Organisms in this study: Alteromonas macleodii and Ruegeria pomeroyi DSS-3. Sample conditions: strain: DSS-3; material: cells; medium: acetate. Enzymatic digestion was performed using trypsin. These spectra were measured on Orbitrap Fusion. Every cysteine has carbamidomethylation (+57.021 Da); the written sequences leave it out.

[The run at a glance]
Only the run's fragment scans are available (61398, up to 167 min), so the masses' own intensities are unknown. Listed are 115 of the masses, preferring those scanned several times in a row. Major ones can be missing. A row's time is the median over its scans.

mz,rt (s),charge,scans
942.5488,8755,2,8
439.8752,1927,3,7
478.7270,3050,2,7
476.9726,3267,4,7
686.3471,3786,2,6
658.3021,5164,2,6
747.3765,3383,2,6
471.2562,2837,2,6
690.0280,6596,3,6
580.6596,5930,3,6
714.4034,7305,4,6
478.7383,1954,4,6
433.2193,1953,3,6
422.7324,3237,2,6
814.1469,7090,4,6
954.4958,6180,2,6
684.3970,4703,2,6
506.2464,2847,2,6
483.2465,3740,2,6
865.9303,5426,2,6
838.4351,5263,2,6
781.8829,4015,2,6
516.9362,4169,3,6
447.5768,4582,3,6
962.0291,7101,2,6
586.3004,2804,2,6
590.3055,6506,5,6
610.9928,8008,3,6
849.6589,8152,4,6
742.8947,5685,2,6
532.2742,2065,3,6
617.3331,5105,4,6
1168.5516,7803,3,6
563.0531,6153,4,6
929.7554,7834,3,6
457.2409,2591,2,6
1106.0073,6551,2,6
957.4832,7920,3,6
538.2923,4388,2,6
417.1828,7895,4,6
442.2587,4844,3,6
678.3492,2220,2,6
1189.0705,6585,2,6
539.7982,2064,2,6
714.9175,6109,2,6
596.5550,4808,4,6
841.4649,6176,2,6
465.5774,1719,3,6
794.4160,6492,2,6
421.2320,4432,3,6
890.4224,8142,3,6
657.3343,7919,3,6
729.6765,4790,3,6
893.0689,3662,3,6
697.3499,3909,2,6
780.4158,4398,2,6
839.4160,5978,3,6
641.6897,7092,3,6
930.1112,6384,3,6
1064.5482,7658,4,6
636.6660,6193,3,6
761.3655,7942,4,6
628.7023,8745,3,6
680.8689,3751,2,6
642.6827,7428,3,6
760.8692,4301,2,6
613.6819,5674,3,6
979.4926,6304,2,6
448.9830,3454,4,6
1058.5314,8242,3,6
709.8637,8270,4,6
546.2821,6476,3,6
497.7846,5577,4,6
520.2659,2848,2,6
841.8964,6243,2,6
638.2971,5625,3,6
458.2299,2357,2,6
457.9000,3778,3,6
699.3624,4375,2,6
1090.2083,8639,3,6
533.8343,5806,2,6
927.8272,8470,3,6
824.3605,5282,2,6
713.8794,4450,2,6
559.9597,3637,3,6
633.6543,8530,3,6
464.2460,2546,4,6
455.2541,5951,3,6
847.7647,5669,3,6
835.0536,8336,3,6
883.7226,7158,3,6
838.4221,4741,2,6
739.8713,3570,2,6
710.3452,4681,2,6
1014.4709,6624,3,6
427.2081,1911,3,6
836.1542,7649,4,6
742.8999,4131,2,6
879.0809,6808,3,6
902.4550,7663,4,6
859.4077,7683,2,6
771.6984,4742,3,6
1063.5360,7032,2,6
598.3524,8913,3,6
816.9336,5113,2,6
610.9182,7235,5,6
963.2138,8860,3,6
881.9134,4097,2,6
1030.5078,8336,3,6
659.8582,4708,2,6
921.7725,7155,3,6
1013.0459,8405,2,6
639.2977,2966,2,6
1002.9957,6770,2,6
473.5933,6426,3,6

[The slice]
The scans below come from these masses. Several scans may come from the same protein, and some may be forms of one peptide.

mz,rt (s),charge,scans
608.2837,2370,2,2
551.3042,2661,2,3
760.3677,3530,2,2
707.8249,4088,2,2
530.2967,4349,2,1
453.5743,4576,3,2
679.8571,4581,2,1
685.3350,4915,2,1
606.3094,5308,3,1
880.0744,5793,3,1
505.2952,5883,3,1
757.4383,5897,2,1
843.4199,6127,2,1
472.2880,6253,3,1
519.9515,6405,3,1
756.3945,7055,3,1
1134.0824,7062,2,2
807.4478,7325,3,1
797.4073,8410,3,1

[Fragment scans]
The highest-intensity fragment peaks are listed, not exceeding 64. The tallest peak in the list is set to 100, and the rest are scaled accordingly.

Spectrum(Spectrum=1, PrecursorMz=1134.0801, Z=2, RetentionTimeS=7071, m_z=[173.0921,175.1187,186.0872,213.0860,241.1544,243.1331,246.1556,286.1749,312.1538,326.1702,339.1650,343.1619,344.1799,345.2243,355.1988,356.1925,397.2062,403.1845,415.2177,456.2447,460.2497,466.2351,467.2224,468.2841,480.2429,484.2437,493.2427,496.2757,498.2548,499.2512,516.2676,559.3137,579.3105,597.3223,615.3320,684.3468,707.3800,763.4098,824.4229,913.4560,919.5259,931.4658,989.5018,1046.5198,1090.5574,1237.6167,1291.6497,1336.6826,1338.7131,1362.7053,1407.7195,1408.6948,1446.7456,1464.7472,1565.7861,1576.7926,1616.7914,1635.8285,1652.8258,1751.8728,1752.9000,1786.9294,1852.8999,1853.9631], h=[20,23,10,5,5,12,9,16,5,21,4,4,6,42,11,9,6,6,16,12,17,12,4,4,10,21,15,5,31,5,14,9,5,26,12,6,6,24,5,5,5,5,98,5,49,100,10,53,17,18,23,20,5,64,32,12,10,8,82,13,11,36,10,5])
Candidate peptides:
1) TAIETVSTGAVFTPEGFVDVAR (prob. 0.99)
Source protein: DNA-binding response regulator, LuxR family (SPO1507, Q5LTA7)
Annotated peaks:
1237.6167 → y11
989.5018 → y9
1652.8258 → y16
1464.7472 → y14
1336.6826 → y12
1090.5574 → y10
345.2243 → y3
1565.7861 → y15
498.2548 → b5-H2O
597.3223 → b6-H2O
763.4098 → y7
175.1187 → y1
1407.7195 → y13
326.1702 → int IET-H2O
173.0921 → b2
460.2497 → y4
415.2177 → b4
286.1749 → b3
516.2676 → b5
1751.8728 → y17
243.1331 → int IE
615.3320 → b6
246.1556 → y2
559.3137 → y5
344.1799 → int IET
397.2062 → b4-H2O
684.3468 → b7-H2O
1446.7456 → y14-H2O
913.4560 → b10-H2O
931.4658 → b10

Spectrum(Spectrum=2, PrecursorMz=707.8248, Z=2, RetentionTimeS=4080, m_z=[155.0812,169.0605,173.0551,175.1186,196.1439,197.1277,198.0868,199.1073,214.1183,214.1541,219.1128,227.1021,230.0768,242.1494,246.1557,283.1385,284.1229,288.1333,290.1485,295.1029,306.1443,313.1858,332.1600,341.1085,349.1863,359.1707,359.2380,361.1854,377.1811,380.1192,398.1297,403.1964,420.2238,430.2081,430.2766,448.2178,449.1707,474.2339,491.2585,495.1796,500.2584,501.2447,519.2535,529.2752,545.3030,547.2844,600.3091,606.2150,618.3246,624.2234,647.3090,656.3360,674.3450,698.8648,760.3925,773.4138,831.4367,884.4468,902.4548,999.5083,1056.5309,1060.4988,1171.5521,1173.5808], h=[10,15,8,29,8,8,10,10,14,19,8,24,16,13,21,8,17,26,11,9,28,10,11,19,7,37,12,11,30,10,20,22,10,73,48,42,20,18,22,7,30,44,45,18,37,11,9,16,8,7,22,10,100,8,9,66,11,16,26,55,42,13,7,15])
Candidate peptides:
1) EGGDGPEVEDALAR (prob. 0.99)
Source protein: DNA-binding response regulator, LuxR family (SPO1507, Q5LTA7)
Annotated peaks:
674.3450 → y6
773.4138 → y7
999.5083 → y9
430.2766 → y4
1056.5309 → y10
545.3030 → y5
500.2584 → y9 2+
175.1186 → y1
902.4548 → y8
227.1021 → int PE
246.1557 → y2
398.1297 → b5-H2O
341.1085 → b4-H2O
284.1229 → int GPE
230.0768 → int GGD
884.4468 → y8-H2O
169.0605 → b2-H2O
359.2380 → y3
155.0812 → int GP
199.1073 → int PE-CO
656.3360 → y6-H2O
173.0551 → int GD
624.2234 → b7-H2O
1171.5521 → y11
495.1796 → b6-H2O

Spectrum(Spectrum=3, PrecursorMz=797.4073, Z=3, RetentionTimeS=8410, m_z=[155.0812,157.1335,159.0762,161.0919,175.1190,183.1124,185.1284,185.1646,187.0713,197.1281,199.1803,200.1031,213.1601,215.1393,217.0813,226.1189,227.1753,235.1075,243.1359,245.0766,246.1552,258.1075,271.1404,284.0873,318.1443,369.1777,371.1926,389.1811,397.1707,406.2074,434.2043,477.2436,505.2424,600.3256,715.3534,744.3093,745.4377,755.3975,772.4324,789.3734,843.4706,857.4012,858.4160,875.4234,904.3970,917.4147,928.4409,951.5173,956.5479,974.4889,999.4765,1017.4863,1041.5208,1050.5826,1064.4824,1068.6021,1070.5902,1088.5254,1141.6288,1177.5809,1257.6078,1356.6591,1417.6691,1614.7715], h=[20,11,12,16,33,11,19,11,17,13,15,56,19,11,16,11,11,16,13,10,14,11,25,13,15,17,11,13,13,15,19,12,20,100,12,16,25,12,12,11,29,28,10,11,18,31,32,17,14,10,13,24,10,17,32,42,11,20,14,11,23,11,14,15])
Candidate peptides:
1) LLEGVAGDPVVYLFSDDPAWAR (prob. 0.99)
Source protein: Alpha-1,2-fucosyltransferase, putative (SPO3391, Q5LN21)
Annotated peaks:
600.3256 → y5
175.1190 → y1
1064.4824 → y9
917.4147 → y8
1050.5826 → b11
369.1777 → int GDPV
951.5173 → b10
199.1803 → a2
246.1552 → y2
755.3975 → b8
715.3534 → y6
1177.5809 → y10
227.1753 → b2
Likely co-fragmented peptide: GGKPLDGPLEVALGQLAEVQGLAR/3 at m/z 796.78, with y7 772.4324, y8 843.4706, y9 956.5479, y11 1141.6288

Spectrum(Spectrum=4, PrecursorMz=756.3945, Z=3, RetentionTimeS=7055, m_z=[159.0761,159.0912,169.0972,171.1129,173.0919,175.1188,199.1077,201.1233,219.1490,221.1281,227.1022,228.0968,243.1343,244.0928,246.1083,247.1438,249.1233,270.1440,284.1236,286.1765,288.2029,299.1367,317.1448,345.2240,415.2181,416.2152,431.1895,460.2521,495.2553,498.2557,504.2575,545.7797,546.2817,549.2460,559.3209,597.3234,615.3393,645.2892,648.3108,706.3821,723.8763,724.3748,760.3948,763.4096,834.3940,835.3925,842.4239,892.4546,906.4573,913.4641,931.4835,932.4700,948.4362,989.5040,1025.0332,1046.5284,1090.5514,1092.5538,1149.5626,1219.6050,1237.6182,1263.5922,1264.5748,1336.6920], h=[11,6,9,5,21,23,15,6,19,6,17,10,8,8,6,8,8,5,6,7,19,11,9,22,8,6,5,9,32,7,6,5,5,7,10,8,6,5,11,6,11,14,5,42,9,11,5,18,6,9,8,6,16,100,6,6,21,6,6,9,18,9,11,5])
The same neutral mass as scan 1, at another charge and at about the same time. Recurring here: that scan's y3, y4, y5, y7, y9, y10, y11 and y12.
Candidate peptides:
1) TAIETVSTGAVFTPEGFVDVAR (prob. 0.90)
Source protein: DNA-binding response regulator, LuxR family (SPO1507, Q5LTA7)
Annotated peaks:
989.5040 → y9
763.4096 → y7
495.2553 → y9 2+
175.1188 → y1
345.2240 → y3
1090.5514 → y10
173.0919 → b2
892.4546 → y8
1237.6182 → y11
227.1022 → int PE
199.1077 → int TP
724.3748 → y14-H2O 2+ M+1
723.8763 → y14-H2O 2+
159.0761 → int TG
559.3209 → y5
228.0968 → int STG-H2O
460.2521 → y4
913.4641 → b10-H2O
317.1448 → int STGA
1219.6050 → y11-H2O
415.2181 → b4
243.1343 → int IE
597.3234 → b6-H2O
249.1233 → int FT
498.2557 → b5-H2O
286.1765 → b3
201.1233 → int TV
706.3821 → y6
221.1281 → int FT-CO
284.1236 → int PEG
246.1083 → int STG
615.3393 → b6
431.1895 → int PEGF
546.2817 → y10 2+ M+1
645.2892 → int PEGFVD
545.7797 → y10 2+
1336.6920 → y12
842.4239 → b9-H2O
171.1129 → int AV
Likely co-fragmented peptide: VFDSLNWVENMR/2 at m/z 755.36, with b2 247.1438, y4 549.2460, y5 648.3108, y6 834.3940, y7 948.4362

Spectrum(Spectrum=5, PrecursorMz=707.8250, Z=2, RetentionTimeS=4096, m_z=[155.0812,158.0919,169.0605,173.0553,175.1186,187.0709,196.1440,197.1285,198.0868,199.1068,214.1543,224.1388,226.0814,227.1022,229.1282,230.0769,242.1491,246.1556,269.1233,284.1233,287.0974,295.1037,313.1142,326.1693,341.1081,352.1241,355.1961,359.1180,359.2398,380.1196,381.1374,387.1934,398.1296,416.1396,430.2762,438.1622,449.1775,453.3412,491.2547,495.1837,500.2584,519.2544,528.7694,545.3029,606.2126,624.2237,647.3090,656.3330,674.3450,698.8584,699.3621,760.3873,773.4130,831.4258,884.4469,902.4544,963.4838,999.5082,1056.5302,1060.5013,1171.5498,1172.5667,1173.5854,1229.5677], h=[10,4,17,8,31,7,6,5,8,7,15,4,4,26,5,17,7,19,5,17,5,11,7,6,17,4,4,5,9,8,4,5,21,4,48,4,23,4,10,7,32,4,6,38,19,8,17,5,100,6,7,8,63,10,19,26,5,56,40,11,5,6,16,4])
Same precursor as scan 2 and at about the same time. Recurring here: scan 2's y5, y6, y7, y8, y9, y9 2+, y10 and y11.
Candidate peptides:
1) EGGDGPEVEDALAR (prob. 0.99)
Source protein: DNA-binding response regulator, LuxR family (SPO1507, Q5LTA7)
Annotated peaks:
674.3450 → y6
773.4130 → y7
999.5082 → y9
430.2762 → y4
1056.5302 → y10
545.3029 → y5
500.2584 → y9 2+
175.1186 → y1
902.4544 → y8
227.1022 → int PE
398.1296 → b5-H2O
246.1556 → y2
884.4469 → y8-H2O
169.0605 → b2-H2O
341.1081 → b4-H2O
230.0769 → int GGD
284.1233 → int GPE
491.2547 → y9-H2O 2+
155.0812 → int GP
359.2398 → y3
173.0553 → int GD
624.2237 → b7-H2O
495.1837 → b6-H2O
187.0709 → b2
199.1068 → int PE-CO
326.1693 → int PEV
528.7694 → y10 2+
287.0974 → int GGDG
1171.5498 → y11
656.3330 → y6-H2O
229.1282 → y2-NH3
359.1180 → b4
226.0814 → b3-H2O
416.1396 → b5
158.0919 → y1-NH3

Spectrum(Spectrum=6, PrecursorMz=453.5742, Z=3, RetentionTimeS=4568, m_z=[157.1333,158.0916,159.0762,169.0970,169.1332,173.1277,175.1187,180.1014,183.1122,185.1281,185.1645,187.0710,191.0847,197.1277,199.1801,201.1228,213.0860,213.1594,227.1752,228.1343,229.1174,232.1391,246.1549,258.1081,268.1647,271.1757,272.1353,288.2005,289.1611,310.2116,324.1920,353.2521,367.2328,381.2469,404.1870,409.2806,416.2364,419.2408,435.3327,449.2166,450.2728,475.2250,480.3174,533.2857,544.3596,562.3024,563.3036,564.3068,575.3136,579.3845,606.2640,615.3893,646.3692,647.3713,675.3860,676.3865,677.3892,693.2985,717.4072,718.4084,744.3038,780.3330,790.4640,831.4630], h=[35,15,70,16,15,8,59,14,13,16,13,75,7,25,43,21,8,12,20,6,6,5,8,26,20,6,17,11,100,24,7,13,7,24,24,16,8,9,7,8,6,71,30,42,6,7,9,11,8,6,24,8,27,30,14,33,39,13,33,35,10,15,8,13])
Candidate peptides:
1) APVIVVSSMADNR (prob. 0.99)
Source protein: DNA-binding response regulator, LuxR family (SPO1507, Q5LTA7)
Annotated peaks:
289.1611 → y2
475.2250 → y4
175.1187 → y1
480.3174 → b5
606.2640 → y5
404.1870 → y3
310.2116 → int PVI
381.2469 → b4
268.1647 → b3
272.1353 → y2-NH3
169.0970 → b2
409.2806 → int PVIV
780.3330 → y7
158.0916 → y1-NH3
693.2985 → y6
353.2521 → a4
579.3845 → b6
Likely co-fragmented peptide: DAALNMLR/2 at m/z 452.24, with b2 187.0710, b3 258.1081, y2 288.2005, y3 419.2408, y4 533.2857, y5 646.3692, y6 717.4072

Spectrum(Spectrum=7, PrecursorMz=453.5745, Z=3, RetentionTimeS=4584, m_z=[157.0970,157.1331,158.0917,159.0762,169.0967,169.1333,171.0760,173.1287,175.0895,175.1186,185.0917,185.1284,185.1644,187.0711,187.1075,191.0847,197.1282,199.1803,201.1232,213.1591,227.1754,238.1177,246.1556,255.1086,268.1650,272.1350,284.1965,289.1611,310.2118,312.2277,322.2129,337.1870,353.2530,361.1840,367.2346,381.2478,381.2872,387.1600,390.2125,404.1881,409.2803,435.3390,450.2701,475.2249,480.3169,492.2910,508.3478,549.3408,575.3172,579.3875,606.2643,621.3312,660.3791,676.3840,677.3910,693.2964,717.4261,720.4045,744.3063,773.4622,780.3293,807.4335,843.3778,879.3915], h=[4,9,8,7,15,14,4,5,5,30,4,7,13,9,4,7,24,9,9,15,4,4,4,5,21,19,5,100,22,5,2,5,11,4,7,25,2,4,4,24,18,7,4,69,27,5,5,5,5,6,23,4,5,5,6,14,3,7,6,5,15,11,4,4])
The same precursor as scan 6 and at about the same time. Recurring here: scan 6's b6, y1, y2, y3, y4, y5, y6 and y7.
Candidate peptides:
1) APVIVVSSMADNR (prob. 0.99)
Source protein: DNA-binding response regulator, LuxR family (SPO1507, Q5LTA7)
Annotated peaks:
289.1611 → y2
475.2249 → y4
175.1186 → y1
480.3169 → b5
381.2478 → b4
404.1881 → y3
197.1282 → int PV
606.2643 → y5
310.2118 → int PVI
268.1650 → b3
272.1350 → y2-NH3
409.2803 → int PVIV
780.3293 → y7
213.1591 → int VI
169.0967 → b2
693.2964 → y6
169.1333 → int PV-CO
185.1644 → int VI-CO
353.2530 → a4
187.0711 → int AD
158.0917 → y1-NH3
159.0762 → int AD-CO
579.3875 → b6
508.3478 → int PVIVV
312.2277 → int VIV
238.1177 → y4 2+
387.1600 → y3-NH3
187.1075 → int VS
879.3915 → y8

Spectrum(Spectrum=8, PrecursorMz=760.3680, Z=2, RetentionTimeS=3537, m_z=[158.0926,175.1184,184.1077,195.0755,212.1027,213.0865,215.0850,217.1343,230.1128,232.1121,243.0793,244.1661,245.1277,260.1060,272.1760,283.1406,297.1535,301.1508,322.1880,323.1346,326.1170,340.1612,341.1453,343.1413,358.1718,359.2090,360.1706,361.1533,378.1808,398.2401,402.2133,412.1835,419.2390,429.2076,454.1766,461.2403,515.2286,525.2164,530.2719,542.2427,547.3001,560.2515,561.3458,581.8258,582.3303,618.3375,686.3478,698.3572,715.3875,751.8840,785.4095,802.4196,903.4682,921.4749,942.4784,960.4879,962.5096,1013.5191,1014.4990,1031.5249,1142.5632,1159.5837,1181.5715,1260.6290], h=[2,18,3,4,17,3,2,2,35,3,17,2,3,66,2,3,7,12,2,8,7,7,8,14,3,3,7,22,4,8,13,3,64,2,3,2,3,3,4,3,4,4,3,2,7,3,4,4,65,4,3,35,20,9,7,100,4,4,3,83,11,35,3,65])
Candidate peptides:
1) MQTQAGTSPAQPFR (prob. 0.99)
Source protein: DNA-binding response regulator, LuxR family (SPO1507, Q5LTA7)
Annotated peaks:
960.4879 → y9
1031.5249 → y10
260.1060 → b2
1260.6290 → y12
715.3875 → y6
419.2390 → y3
230.1128 → int QT
1159.5837 → y11
802.4196 → y7
361.1533 → b3
903.4682 → y8
175.1184 → y1
212.1027 → int QT-H2O
243.0793 → b2-NH3
343.1413 → b3-H2O
402.2133 → y3-NH3
301.1508 → int TQA
1142.5632 → y11-NH3
340.1612 → int QTQ-H2O
942.4784 → y9-H2O
297.1535 → int PAQ
547.3001 → y4
530.2719 → y4-NH3
1013.5191 → y10-H2O
698.3572 → y6-NH3
560.2515 → b5
358.1718 → int QTQ
232.1121 → a2
1014.4990 → y10-NH3
542.2427 → b5-H2O
283.1406 → int TQA-H2O
245.1277 → int PF
618.3375 → y5
322.1880 → y2
429.2076 → int QTQA
217.1343 → int PF-CO
158.0926 → y1-NH3

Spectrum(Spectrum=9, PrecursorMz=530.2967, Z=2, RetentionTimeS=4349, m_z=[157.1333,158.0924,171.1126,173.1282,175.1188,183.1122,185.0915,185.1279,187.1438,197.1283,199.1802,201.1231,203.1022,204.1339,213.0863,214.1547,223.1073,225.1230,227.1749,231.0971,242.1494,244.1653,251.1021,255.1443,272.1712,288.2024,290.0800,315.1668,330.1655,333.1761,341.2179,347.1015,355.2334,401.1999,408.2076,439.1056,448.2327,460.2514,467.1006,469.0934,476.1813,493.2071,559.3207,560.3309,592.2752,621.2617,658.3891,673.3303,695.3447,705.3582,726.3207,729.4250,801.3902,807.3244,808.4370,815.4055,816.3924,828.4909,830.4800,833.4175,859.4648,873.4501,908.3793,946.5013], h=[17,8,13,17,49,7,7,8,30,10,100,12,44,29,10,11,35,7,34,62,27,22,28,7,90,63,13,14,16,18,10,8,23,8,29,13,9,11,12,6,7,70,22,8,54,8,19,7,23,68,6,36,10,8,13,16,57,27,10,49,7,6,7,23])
Candidate peptides:
1) ILQLVCEGK (prob. 0.99)
Source protein: DNA-binding response regulator, LuxR family (SPO1507, Q5LTA7)
Annotated peaks:
199.1802 → a2
493.2071 → y4
705.3582 → y6
816.3924 → y7-NH3
592.2752 → y5
833.4175 → y7
227.1749 → b2
408.2076 → y7-H2O 2+
204.1339 → y2
355.2334 → b3
946.5013 → y8
333.1761 → y3
815.4055 → y7-H2O
315.1668 → y3-H2O
341.2179 → int QLV
347.1015 → int CEG
476.1813 → y4-NH3

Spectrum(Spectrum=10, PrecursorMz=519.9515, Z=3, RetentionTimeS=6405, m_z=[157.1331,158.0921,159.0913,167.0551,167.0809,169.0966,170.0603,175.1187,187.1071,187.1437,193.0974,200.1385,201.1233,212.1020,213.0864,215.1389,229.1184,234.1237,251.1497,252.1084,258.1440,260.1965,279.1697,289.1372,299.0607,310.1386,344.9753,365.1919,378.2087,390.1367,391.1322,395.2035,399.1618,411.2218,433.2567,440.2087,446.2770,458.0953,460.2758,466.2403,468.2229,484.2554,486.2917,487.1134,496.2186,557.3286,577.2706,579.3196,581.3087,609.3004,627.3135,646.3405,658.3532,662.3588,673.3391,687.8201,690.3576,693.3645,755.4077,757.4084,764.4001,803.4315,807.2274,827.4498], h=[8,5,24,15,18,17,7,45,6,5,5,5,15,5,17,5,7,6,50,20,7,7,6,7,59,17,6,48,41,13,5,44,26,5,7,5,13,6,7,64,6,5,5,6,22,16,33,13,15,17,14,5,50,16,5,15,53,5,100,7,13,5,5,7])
Candidate peptides:
1) LHNPDLLPPDWLK (prob. 0.99)
Source protein: Alpha-1,2-fucosyltransferase, putative (SPO3391, Q5LN21)
Annotated peaks:
755.4077 → y6
690.3576 → b6
658.3532 → y5
251.1497 → b2
365.1919 → b3
378.2087 → y6 2+
577.2706 → b5
159.0913 → immonium W
496.2186 → int PPDW
310.1386 → int PPD
609.3004 → int PPDWL
662.3588 → a6
446.2770 → y3
260.1965 → y2
289.1372 → b5 2+
803.4315 → b7

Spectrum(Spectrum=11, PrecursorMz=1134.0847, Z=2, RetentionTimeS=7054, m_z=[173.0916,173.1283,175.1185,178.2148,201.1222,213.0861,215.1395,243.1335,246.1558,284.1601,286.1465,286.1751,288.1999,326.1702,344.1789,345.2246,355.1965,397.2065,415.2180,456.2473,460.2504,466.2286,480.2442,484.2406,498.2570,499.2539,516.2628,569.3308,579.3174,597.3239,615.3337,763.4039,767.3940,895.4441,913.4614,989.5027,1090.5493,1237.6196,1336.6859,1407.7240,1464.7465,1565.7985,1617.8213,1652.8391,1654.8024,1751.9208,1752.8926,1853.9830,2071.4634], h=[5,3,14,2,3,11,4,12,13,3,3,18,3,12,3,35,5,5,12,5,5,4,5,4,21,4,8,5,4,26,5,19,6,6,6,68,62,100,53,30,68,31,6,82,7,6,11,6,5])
Same neutral mass as scan 4, in a different charge state and at about the same time. The peaks in common include scan 4's y1, y3, y4, y7, y9, y10, y11 and y12.
Candidate peptides:
1) TAIETVSTGAVFTPEGFVDVAR (prob. 0.99)
Source protein: DNA-binding response regulator, LuxR family (SPO1507, Q5LTA7)
Annotated peaks:
1237.6196 → y11
1652.8391 → y16
989.5027 → y9
1464.7465 → y14
1090.5493 → y10
1336.6859 → y12
345.2246 → y3
1565.7985 → y15
1407.7240 → y13
597.3239 → b6-H2O
498.2570 → b5-H2O
763.4039 → y7
286.1751 → b3
175.1185 → y1
246.1558 → y2
326.1702 → int IET-H2O
243.1335 → int IE
415.2180 → b4
516.2628 → b5
913.4614 → b10-H2O
397.2065 → b4-H2O
460.2504 → y4
173.0916 → b2
615.3337 → b6
215.1395 → int IE-CO
344.1789 → int IET
201.1222 → int TV
173.1283 → int TV-CO

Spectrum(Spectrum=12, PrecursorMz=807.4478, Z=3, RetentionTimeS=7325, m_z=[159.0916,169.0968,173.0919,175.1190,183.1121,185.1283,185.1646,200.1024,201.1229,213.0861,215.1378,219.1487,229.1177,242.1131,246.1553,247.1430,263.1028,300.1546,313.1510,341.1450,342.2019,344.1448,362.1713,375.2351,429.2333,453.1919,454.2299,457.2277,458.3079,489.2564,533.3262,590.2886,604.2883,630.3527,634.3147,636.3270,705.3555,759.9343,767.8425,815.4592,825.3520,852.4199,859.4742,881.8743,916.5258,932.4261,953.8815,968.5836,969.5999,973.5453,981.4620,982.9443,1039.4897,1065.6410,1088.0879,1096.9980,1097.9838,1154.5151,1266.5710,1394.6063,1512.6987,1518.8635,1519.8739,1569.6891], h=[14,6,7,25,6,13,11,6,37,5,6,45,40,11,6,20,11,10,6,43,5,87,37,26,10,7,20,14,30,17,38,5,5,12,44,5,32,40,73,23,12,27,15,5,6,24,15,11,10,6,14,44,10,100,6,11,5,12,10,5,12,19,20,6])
Candidate peptides:
1) VFDLDLAQPDQLPPLKGDGLLR (prob. 0.90)
Source protein: Alpha-1,2-fucosyltransferase, putative (SPO3391, Q5LN21)
Annotated peaks:
1065.6410 → y10
344.1448 → int DLD
219.1487 → a2
341.1450 → int QPD
759.9343 → y14 2+
533.3262 → y10 2+
362.1713 → b3
458.3079 → y4
175.1190 → y1
815.4592 → y15-NH3 2+
1519.8739 → y14 M+1
247.1430 → b2
454.2299 → int PDQL
1518.8635 → y14
859.4742 → y16 2+
457.2277 → int DLDL
630.3527 → y6
968.5836 → y9
300.1546 → int DLA
973.5453 → y18 2+
342.2019 → int LDL
590.2886 → b5

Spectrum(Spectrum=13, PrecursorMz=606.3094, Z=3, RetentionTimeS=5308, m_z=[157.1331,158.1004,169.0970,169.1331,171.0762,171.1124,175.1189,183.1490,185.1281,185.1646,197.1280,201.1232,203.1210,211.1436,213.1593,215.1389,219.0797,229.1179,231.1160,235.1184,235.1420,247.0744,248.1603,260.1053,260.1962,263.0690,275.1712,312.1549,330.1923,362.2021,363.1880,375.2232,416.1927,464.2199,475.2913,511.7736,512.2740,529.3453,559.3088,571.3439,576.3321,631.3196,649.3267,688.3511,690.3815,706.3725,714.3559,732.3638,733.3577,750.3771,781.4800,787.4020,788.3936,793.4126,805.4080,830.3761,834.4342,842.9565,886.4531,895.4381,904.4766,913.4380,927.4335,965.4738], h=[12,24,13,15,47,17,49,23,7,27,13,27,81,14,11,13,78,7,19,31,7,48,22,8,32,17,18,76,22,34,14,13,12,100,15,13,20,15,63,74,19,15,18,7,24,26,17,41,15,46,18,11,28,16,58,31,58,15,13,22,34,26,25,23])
Candidate peptides:
1) HPLSVDTYVDNTLSGAK (prob. 0.99)
Source protein: CobN (SPO2863, Q5LPI5)
Annotated peaks:
559.3088 → y6-NH3
805.4080 → y8
750.3771 → b7
732.3638 → b7-H2O
904.4766 → y9
362.2021 → y4
235.1184 → b2
788.3936 → y8-NH3
201.1232 → y2-NH3
913.4380 → b8
690.3815 → y7
895.4381 → b8-H2O
330.1923 → b3-H2O
512.2740 → int PLSVD
576.3321 → y6
275.1712 → y3
649.3267 → b6
475.2913 → y5
631.3196 → b6-H2O
886.4531 → y9-H2O
787.4020 → y8-H2O
Likely co-fragmented peptide: DMMGAFPVDTK/2 at m/z 606.27, with b2 247.0744, y2 248.1603, y3 363.1880, y6 706.3725, y8 834.4342, y9 965.4738

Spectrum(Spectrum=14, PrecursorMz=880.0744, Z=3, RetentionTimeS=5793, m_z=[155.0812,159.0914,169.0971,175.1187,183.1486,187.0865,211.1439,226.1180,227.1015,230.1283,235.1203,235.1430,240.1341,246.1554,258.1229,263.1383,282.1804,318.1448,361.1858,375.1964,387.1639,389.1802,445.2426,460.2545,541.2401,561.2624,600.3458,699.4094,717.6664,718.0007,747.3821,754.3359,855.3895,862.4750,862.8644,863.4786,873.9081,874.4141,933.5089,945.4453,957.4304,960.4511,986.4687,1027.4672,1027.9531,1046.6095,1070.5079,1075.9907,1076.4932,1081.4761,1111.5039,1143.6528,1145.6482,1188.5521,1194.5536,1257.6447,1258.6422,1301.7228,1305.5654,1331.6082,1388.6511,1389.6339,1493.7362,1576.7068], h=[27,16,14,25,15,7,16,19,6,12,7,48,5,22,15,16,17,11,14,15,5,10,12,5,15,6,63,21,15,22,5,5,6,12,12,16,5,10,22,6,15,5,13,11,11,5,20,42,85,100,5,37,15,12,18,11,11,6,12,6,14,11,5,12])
Candidate peptides:
1) VYGPAPGSYGLGMGHLPETYTDEAR (prob. 0.99)
Source protein: CobN (SPO2863, Q5LPI5)
Annotated peaks:
1081.4761 → y9
1076.4932 → y20 2+ M+1
235.1430 → a2
1075.9907 → y20 2+
175.1187 → y1
246.1554 → y2
226.1180 → int GPA
1194.5536 → y10
263.1383 → b2
375.1964 → y3
541.2401 → y9 2+
1388.6511 → y12
1576.7068 → y14
1188.5521 → y23 2+
1027.4672 → y19 2+
318.1448 → int YGP
874.4141 → p-NH3 3+
389.1802 → int YGPA
855.3895 → y7
1331.6082 → y11
754.3359 → y6
1111.5039 → y21 2+
873.9081 → y16 2+
Likely co-fragmented peptide: AWEKPHQENLTGTPLAYVPAGSLR/3 at m/z 879.12, with b2 258.1229, b3 387.1639, y6 600.3458, y7 699.4094, y8 862.4750, y9 933.5089, y11 1143.6528, y13 1301.7228

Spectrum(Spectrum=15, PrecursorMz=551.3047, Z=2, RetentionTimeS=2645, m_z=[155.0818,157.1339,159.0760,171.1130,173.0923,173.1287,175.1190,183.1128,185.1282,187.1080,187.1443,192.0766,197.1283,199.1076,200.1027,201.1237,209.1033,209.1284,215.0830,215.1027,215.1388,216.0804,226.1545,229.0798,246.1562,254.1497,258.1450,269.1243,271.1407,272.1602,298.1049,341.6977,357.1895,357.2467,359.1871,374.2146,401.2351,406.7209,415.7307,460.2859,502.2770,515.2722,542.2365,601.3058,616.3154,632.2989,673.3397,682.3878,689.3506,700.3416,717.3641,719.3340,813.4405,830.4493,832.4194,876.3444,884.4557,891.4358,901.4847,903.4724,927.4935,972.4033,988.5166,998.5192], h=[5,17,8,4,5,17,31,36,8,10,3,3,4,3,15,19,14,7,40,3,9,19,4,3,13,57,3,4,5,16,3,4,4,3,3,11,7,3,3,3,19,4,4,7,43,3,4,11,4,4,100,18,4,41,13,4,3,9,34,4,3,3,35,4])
Candidate peptides:
1) LSALTNQQAR (prob. 0.99)
Source protein: DNA-binding response regulator, LuxR family (SPO1507, Q5LTA7)
Annotated peaks:
717.3641 → y6
254.1497 → b3-H2O
616.3154 → y5
830.4493 → y7
183.1128 → b2-H2O
988.5166 → y9
901.4847 → y8
175.1190 → y1
201.1237 → b2
502.2770 → y4
157.1339 → int AL-CO
173.1287 → a2
272.1602 → b3
200.1027 → int QA
246.1562 → y2
374.2146 → y3
215.1388 → int LT
185.1282 → int AL
159.0760 → int SA
197.1283 → int LT-H2O
700.3416 → y6-NH3
357.1895 → y3-NH3
884.4557 → y8-NH3
359.1871 → y6 2+
187.1443 → int LT-CO
927.4935 → b9
415.7307 → y7 2+
406.7209 → y7-H2O 2+

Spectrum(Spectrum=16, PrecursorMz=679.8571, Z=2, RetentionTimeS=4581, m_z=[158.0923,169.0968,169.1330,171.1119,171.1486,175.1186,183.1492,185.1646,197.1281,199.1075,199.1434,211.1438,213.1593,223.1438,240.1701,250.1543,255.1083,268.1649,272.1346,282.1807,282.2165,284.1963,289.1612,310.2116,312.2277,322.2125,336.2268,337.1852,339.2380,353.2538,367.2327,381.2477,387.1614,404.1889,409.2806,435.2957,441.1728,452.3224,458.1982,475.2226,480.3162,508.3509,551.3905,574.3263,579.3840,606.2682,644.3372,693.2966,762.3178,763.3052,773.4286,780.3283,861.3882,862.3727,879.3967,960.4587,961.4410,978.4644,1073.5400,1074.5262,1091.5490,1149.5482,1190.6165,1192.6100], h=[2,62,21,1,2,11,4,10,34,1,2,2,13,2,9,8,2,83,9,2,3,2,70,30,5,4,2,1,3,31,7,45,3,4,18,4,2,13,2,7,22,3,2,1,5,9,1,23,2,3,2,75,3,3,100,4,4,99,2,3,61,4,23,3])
The same neutral mass as scan 6, in a different charge state and at about the same time. Recurring here: scan 6's b6, y1, y2, y3, y4, y5, y6 and y7.
Candidate peptides:
1) APVIVVSSMADNR (prob. 0.99)
Source protein: DNA-binding response regulator, LuxR family (SPO1507, Q5LTA7)
Annotated peaks:
879.3967 → y8
978.4644 → y9
268.1649 → b3
780.3283 → y7
289.1612 → y2
169.0968 → b2
1091.5490 → y10
381.2477 → b4
197.1281 → int PV
353.2538 → a4
310.2116 → int PVI
1190.6165 → y11
693.2966 → y6
480.3162 → b5
169.1330 → int PV-CO
409.2806 → int PVIV
452.3224 → a5
213.1593 → int VI
175.1186 → y1
185.1646 → int VI-CO
272.1346 → y2-NH3
606.2682 → y5
240.1701 → a3
250.1543 → b3-H2O
475.2226 → y4
312.2277 → int VIV
579.3840 → b6
404.1889 → y3
960.4587 → y9-H2O
961.4410 → y9-NH3
508.3509 → int PVIVV
862.3727 → y8-NH3
763.3052 → y7-NH3
861.3882 → y8-H2O
387.1614 → y3-NH3
1074.5262 → y10-NH3
551.3905 → a6
762.3178 → y7-H2O
171.1486 → int VV-CO
458.1982 → y4-NH3
158.0923 → y1-NH3
199.1434 → int VV
1073.5400 → y10-H2O
644.3372 → y12 2+

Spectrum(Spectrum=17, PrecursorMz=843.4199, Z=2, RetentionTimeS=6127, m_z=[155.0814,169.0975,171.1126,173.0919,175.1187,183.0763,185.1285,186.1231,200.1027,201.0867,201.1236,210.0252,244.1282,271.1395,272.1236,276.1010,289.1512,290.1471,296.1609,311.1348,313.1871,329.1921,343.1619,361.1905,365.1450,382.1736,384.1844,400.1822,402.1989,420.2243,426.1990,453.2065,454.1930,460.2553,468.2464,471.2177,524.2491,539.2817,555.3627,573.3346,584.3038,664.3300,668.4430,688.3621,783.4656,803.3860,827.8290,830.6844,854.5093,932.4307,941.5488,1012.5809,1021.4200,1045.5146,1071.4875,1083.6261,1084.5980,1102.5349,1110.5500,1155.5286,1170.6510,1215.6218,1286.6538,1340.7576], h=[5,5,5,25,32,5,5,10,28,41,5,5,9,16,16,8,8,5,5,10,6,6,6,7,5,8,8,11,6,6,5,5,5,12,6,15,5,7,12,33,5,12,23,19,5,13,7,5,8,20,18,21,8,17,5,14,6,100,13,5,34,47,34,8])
Candidate peptides:
1) AEAQALGLEDDLGLDR (prob. 0.99)
Source protein: CobN (SPO2863, Q5LPI5)
Annotated peaks:
1102.5349 → y10
1215.6218 → y11
201.0867 → b2
1286.6538 → y12
573.3346 → y5
175.1187 → y1
200.1027 → int AQ
173.0919 → a2
932.4307 → y8
688.3621 → y6
1045.5146 → y9
272.1236 → b3
271.1395 → int AQA
471.2177 → b5
803.3860 → y7
460.2553 → y4
400.1822 → b4
244.1282 → a3
382.1736 → b4-H2O
313.1871 → int QAL
183.0763 → b2-H2O
454.1930 → b5-NH3
185.1285 → int AL
584.3038 → b6
171.1126 → int LG
290.1471 → y2
453.2065 → b5-H2O

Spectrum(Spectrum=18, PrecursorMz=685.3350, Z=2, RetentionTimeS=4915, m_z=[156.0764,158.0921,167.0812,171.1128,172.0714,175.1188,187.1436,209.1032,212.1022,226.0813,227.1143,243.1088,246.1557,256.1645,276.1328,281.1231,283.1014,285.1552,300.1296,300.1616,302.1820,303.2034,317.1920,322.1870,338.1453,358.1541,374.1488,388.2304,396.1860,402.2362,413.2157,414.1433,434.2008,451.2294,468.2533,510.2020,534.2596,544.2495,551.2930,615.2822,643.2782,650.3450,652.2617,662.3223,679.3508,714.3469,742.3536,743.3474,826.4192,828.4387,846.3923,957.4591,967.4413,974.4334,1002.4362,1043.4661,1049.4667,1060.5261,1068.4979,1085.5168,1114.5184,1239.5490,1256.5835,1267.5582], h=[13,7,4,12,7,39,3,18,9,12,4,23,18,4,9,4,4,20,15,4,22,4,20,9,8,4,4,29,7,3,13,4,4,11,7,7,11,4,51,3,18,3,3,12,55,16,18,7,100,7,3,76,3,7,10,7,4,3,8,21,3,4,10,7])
Candidate peptides:
1) LGNQMFQYAAAR (prob. 0.99)
Source protein: Alpha-1,2-fucosyltransferase, putative (SPO3391, Q5LN21)
Annotated peaks:
826.4192 → y7
957.4591 → y8
679.3508 → y6
551.2930 → y5
175.1188 → y1
388.2304 → y4
243.1088 → int NQ
1085.5168 → y9
317.1920 → y3
285.1552 → b3
246.1557 → y2
300.1296 → int GNQ
413.2157 → b4
171.1128 → b2
662.3223 → y6-NH3
1256.5835 → y11
276.1328 → int FQ
1068.4979 → y9-NH3
172.0714 → int GN
158.0921 → y1-NH3
396.1860 → b4-NH3
1239.5490 → y11-NH3
544.2495 → b5
374.1488 → int NQM
434.2008 → int QYAA

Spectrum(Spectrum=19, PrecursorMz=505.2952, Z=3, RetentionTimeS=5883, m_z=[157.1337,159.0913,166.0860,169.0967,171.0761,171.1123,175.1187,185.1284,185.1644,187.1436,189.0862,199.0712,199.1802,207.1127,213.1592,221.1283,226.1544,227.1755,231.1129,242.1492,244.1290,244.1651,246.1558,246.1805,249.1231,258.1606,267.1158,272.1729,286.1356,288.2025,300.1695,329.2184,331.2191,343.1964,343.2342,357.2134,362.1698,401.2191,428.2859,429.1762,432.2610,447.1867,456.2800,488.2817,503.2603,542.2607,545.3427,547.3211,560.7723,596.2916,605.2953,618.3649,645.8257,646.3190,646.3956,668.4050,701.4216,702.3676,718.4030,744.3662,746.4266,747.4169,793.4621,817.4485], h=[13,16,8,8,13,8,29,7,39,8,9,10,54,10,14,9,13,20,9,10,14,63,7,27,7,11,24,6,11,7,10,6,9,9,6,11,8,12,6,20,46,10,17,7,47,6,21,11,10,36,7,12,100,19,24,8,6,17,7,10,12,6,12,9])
Candidate peptides:
1) VISGVIQAGAAGFVPK (prob. 0.99)
Source protein: DNA-binding response regulator, LuxR family (SPO1507, Q5LTA7)
Annotated peaks:
244.1651 → y2
185.1644 → a2
456.2800 → b5
213.1592 → b2
226.1544 → y2-H2O
746.4266 → y8
618.3649 → y6
357.2134 → b4
547.3211 → y5
817.4485 → y9
329.2184 → a4
428.2859 → a5
343.2342 → y3

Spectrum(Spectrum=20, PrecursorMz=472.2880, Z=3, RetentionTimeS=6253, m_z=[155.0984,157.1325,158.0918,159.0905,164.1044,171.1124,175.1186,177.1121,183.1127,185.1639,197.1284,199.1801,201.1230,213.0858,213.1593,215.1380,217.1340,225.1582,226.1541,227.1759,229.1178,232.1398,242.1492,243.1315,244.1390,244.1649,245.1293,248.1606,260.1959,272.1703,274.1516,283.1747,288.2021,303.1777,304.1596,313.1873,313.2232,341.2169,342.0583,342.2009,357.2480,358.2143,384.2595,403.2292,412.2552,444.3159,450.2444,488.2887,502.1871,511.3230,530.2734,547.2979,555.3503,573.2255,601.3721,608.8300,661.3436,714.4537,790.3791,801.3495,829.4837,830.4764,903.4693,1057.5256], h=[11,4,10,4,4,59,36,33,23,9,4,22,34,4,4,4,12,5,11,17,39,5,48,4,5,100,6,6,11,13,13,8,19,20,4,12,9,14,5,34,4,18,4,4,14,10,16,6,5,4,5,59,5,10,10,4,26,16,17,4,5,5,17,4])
Candidate peptides:
1) IGAVTLGHIPPALR (prob. 0.45)
Source protein: CobN (SPO2863, Q5LPI5), if the peptide is right
Annotated peaks:
171.1124 → b2
242.1492 → b3
175.1186 → y1
288.2021 → y2
341.2169 → b4
158.0918 → y1-NH3
313.2232 → a4
555.3503 → b6

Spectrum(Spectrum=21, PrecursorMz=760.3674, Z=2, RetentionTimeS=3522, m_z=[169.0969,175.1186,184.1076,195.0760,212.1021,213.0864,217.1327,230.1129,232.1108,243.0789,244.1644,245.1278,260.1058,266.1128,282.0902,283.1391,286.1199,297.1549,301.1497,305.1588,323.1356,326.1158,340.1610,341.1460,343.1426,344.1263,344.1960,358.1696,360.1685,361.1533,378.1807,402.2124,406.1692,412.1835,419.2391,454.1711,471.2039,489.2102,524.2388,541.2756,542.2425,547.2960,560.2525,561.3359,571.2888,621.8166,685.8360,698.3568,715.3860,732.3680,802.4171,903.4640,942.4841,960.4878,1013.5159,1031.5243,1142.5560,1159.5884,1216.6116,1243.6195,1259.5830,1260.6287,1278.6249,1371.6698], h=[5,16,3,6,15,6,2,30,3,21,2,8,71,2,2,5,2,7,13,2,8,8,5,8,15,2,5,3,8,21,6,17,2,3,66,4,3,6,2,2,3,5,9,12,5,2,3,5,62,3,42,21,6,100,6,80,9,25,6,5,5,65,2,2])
The same precursor as scan 8 and at about the same time. Shared peaks include that scan's y4, y6, y7, y8, y9, y10, y11 and y12.
Candidate peptides:
1) MQTQAGTSPAQPFR (prob. 0.99)
Source protein: DNA-binding response regulator, LuxR family (SPO1507, Q5LTA7)
Annotated peaks:
960.4878 → y9
1031.5243 → y10
260.1058 → b2
419.2391 → y3
1260.6287 → y12
715.3860 → y6
802.4171 → y7
230.1129 → int QT
1159.5884 → y11
243.0789 → b2-NH3
361.1533 → b3
903.4640 → y8
402.2124 → y3-NH3
175.1186 → y1
212.1021 → int QT-H2O
343.1426 → b3-H2O
301.1497 → int TQA
1142.5560 → y11-NH3
560.2525 → b5
245.1278 → int PF
297.1549 → int PAQ
489.2102 → b4
1013.5159 → y10-H2O
942.4841 → y9-H2O
169.0969 → int PA
340.1610 → int QTQ-H2O
698.3568 → y6-NH3
571.2888 → y11-H2O 2+
547.2960 → y4
283.1391 → int TQA-H2O
358.1696 → int QTQ
471.2039 → b4-H2O
685.8360 → y13-H2O 2+
542.2425 → b5-H2O
232.1108 → a2
217.1327 → int PF-CO
1371.6698 → y13-NH3
541.2756 → int PAQPF
305.1588 → y2-NH3
621.8166 → y12-H2O 2+
344.1263 → b3-NH3

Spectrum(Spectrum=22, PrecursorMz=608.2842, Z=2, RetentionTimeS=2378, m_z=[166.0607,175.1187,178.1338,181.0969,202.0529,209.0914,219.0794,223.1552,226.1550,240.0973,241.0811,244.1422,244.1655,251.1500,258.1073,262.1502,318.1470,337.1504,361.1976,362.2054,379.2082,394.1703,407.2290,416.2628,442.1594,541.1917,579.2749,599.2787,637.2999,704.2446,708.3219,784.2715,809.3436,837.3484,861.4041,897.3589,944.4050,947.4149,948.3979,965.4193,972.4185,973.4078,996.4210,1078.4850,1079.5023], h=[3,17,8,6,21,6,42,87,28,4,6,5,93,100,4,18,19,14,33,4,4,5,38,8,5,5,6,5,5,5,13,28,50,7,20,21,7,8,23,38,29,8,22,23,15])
Candidate peptides:
1) HLQEEGDYPK (prob. 0.99)
Source protein: CobN (SPO2863, Q5LPI5)
Annotated peaks:
251.1500 → b2
244.1655 → y2
223.1552 → a2
809.3436 → b7
407.2290 → y3
965.4193 → y8
361.1976 → b3-H2O
972.4185 → b8
226.1550 → y2-H2O
1078.4850 → y9
948.3979 → y8-NH3
708.3219 → y6
947.4149 → y8-H2O
944.4050 → a8
837.3484 → y7
579.2749 → y5
637.2999 → b5
599.2787 → p-H2O 2+
379.2082 → b3
258.1073 → int QE
240.0973 → int QE-H2O

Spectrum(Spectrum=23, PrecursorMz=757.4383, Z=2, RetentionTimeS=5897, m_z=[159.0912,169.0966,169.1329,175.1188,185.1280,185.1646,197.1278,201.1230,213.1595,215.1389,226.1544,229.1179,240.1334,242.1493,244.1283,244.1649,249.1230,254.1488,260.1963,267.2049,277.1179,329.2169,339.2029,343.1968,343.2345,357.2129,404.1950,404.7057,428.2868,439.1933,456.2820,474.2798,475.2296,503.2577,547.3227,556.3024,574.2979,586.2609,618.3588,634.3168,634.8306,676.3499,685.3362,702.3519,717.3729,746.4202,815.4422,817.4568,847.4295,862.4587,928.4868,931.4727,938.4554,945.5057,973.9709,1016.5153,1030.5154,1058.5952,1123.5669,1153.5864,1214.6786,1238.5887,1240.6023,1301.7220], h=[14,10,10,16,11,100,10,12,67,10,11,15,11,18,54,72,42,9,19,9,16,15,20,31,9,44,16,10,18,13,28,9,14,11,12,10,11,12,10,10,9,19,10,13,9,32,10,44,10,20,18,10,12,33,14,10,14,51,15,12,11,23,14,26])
The same neutral mass as scan 19, in a different charge state and at about the same time. Shared peaks include that scan's b4, b5, y2, y3, y5, y6, y8 and y9.
Candidate peptides:
1) VISGVIQAGAAGFVPK (prob. 0.99)
Source protein: DNA-binding response regulator, LuxR family (SPO1507, Q5LTA7)
Annotated peaks:
185.1646 → a2
244.1649 → y2
213.1595 → b2
244.1283 → int SGV
1058.5952 → y11
357.2129 → b4
817.4568 → y9
945.5057 → y10
746.4202 → y8
456.2820 → b5
1301.7220 → y14
339.2029 → b4-H2O
428.2868 → a5
928.4868 → y10-NH3
242.1493 → int IQ
329.2169 → a4
201.1230 → int IS
547.3227 → y5
226.1544 → y2-H2O
1214.6786 → y13
197.1278 → int VP
169.1329 → int VP-CO
618.3588 → y6
343.2345 → y3

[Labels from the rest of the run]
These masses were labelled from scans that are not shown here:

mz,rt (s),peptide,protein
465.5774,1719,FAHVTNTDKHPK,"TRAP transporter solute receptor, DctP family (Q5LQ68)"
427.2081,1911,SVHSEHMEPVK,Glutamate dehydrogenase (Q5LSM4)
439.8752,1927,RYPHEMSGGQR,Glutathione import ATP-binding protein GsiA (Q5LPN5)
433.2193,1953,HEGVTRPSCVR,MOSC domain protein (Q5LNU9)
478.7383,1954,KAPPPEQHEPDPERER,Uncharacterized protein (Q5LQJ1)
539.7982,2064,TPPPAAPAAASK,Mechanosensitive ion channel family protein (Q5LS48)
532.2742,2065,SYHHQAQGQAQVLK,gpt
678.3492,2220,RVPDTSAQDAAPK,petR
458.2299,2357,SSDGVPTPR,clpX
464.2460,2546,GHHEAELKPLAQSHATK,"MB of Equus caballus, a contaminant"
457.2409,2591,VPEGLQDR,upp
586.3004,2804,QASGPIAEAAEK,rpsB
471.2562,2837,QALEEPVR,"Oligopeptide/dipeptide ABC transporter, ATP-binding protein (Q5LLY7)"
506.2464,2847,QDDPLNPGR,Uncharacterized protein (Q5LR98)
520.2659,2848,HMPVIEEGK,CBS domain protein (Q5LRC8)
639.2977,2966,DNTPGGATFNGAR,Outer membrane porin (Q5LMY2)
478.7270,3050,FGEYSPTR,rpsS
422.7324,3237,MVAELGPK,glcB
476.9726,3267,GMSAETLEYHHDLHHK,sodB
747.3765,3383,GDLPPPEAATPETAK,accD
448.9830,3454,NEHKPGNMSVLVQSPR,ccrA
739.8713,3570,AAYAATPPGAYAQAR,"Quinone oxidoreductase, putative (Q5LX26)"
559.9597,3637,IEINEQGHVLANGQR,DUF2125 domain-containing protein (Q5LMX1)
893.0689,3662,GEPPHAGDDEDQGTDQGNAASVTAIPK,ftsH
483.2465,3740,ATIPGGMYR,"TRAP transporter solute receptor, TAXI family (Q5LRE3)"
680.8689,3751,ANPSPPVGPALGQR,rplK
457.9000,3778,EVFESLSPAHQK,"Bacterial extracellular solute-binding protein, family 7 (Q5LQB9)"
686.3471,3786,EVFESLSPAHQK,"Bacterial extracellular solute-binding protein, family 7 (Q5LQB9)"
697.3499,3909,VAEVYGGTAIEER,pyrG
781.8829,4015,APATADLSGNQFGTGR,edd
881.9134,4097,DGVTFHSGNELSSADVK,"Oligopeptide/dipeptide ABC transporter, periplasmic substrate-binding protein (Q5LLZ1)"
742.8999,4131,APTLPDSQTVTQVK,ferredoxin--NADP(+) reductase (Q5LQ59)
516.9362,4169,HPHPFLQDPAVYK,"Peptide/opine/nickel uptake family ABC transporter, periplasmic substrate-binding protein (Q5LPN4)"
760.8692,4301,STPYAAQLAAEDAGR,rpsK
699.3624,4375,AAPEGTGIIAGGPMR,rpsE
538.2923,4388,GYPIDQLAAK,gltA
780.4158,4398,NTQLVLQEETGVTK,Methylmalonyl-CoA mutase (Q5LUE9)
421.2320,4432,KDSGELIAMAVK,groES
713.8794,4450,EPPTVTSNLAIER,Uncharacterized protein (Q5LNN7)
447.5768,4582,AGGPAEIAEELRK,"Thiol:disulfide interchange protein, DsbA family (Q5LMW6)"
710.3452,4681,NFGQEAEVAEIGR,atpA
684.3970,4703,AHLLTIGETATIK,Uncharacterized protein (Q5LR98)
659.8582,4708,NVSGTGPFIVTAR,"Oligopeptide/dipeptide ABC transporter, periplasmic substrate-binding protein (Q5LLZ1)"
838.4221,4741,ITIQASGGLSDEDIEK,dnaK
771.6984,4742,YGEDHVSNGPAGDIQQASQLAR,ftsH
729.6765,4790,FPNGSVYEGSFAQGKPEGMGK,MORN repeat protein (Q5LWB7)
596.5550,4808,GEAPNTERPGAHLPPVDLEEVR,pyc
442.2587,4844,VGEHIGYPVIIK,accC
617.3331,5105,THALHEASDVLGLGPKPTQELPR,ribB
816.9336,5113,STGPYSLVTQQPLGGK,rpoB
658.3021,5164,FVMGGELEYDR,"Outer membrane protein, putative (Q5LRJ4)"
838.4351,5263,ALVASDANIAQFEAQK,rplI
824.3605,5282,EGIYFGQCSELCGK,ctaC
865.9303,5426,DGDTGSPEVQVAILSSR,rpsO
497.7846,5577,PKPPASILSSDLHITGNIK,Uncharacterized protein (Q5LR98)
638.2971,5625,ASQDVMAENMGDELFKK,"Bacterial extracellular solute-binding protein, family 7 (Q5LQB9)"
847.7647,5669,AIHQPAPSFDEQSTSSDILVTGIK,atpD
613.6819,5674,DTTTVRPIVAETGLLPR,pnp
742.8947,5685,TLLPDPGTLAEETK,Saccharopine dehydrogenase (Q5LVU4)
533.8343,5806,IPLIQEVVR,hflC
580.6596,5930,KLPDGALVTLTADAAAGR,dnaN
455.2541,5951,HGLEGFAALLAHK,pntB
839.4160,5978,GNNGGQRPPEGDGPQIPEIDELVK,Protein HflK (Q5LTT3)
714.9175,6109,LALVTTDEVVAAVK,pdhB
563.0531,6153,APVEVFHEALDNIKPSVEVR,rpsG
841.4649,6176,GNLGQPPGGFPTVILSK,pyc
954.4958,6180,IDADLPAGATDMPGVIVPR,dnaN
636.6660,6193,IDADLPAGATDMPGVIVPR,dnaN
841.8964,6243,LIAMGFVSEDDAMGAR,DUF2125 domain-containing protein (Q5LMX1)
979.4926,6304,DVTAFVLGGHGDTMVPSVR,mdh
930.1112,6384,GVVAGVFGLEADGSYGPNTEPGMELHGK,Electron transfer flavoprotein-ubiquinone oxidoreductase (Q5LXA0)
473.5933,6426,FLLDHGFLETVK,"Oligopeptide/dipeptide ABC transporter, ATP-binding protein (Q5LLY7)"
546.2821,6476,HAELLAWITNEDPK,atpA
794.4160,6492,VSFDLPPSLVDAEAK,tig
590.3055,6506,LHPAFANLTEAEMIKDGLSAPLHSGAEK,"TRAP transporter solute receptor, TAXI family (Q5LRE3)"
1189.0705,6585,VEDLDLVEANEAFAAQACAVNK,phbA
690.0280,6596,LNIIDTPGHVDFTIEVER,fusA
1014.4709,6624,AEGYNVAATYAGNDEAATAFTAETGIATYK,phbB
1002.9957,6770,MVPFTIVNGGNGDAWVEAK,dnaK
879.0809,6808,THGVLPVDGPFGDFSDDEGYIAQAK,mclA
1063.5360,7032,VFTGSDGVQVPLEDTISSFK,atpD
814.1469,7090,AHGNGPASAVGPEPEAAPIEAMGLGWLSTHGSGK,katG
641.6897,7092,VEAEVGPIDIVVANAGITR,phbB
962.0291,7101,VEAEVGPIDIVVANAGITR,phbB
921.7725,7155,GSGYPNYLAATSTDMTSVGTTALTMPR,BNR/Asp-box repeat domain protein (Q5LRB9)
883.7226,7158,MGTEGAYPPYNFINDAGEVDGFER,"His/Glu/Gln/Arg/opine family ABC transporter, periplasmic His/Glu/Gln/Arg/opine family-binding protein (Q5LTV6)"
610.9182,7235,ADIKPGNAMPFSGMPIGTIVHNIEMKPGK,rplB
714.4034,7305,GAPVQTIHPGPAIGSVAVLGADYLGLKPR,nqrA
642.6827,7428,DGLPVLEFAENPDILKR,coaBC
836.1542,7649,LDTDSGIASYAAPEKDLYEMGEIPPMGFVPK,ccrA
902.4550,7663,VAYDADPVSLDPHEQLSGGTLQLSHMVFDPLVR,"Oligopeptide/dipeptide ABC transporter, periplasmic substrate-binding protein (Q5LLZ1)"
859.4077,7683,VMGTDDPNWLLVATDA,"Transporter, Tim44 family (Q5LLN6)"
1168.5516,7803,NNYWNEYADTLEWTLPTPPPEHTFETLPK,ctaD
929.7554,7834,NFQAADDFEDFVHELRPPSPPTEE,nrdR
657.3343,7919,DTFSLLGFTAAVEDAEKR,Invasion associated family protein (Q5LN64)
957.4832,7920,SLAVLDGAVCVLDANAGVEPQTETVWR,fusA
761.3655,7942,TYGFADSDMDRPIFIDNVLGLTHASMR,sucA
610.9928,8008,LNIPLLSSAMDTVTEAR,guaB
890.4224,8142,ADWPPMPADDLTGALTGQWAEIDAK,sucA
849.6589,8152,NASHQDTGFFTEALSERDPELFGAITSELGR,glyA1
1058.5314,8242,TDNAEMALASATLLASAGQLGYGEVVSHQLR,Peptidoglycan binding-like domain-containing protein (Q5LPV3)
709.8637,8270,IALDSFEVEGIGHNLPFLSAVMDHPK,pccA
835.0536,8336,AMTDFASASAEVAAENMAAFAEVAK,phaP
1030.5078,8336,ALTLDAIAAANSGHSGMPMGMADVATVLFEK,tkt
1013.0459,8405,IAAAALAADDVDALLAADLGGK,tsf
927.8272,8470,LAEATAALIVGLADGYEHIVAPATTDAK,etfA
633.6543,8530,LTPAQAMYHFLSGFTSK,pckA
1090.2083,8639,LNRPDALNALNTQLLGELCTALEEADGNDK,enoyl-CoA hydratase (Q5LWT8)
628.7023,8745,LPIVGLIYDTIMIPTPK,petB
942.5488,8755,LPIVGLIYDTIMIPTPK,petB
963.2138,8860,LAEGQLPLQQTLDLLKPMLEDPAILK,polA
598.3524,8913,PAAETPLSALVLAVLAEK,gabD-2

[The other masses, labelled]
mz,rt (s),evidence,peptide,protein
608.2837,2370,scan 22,HLQEEGDYPK,CobN (Q5LPI5)
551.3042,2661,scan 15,LSALTNQQAR,"DNA-binding response regulator, LuxR family (Q5LTA7)"
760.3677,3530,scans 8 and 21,MQTQAGTSPAQPFR,"DNA-binding response regulator, LuxR family (Q5LTA7)"
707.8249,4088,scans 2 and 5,EGGDGPEVEDALAR,"DNA-binding response regulator, LuxR family (Q5LTA7)"
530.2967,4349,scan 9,ILQLVCEGK,"DNA-binding response regulator, LuxR family (Q5LTA7)"
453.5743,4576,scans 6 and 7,APVIVVSSMADNR,"DNA-binding response regulator, LuxR family (Q5LTA7)"
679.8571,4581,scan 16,APVIVVSSMADNR,"DNA-binding response regulator, LuxR family (Q5LTA7)"
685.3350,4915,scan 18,LGNQMFQYAAAR,"Alpha-1,2-fucosyltransferase, putative (Q5LN21)"
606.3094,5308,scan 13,HPLSVDTYVDNTLSGAK,CobN (Q5LPI5)
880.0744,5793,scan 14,VYGPAPGSYGLGMGHLPETYTDEAR,CobN (Q5LPI5)
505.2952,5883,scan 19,VISGVIQAGAAGFVPK,"DNA-binding response regulator, LuxR family (Q5LTA7)"
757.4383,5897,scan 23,VISGVIQAGAAGFVPK,"DNA-binding response regulator, LuxR family (Q5LTA7)"
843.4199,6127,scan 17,AEAQALGLEDDLGLDR,CobN (Q5LPI5)
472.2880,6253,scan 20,IGAVTLGHIPPALR (only a guess),"CobN (Q5LPI5), if the peptide is right"
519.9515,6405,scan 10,LHNPDLLPPDWLK,"Alpha-1,2-fucosyltransferase, putative (Q5LN21)"
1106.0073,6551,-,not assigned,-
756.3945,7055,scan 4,TAIETVSTGAVFTPEGFVDVAR,"DNA-binding response regulator, LuxR family (Q5LTA7)"
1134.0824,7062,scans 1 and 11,TAIETVSTGAVFTPEGFVDVAR,"DNA-binding response regulator, LuxR family (Q5LTA7)"
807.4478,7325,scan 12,VFDLDLAQPDQLPPLKGDGLLR,"Alpha-1,2-fucosyltransferase, putative (Q5LN21)"
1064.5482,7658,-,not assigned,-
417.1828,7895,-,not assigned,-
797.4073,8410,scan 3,LLEGVAGDPVVYLFSDDPAWAR,"Alpha-1,2-fucosyltransferase, putative (Q5LN21)"

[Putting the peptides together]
- Scans 1, 2, 4, 5, 6, 7, 8, 9, 11, 15, 16, 19, 21 and 23: 7 peptides of DNA-binding response regulator, LuxR family (SPO1507, Q5LTA7). These scans cover residues 1-14, 88-116 and 125-179 of its 234 residues.
- Scans 3, 10, 12 and 18: 4 peptides of Alpha-1,2-fucosyltransferase, putative (SPO3391, Q5LN21). These scans cover residues 10-21, 49-70, 178-199 and 266-278 of its 281 residues.
- Scans 13, 14, 17 and 22: 4 peptides of CobN (SPO2863, Q5LPI5). These scans cover residues 67-83, 633-648, 760-769 and 873-897 of its 1097 residues. Scan 20 may belong here too.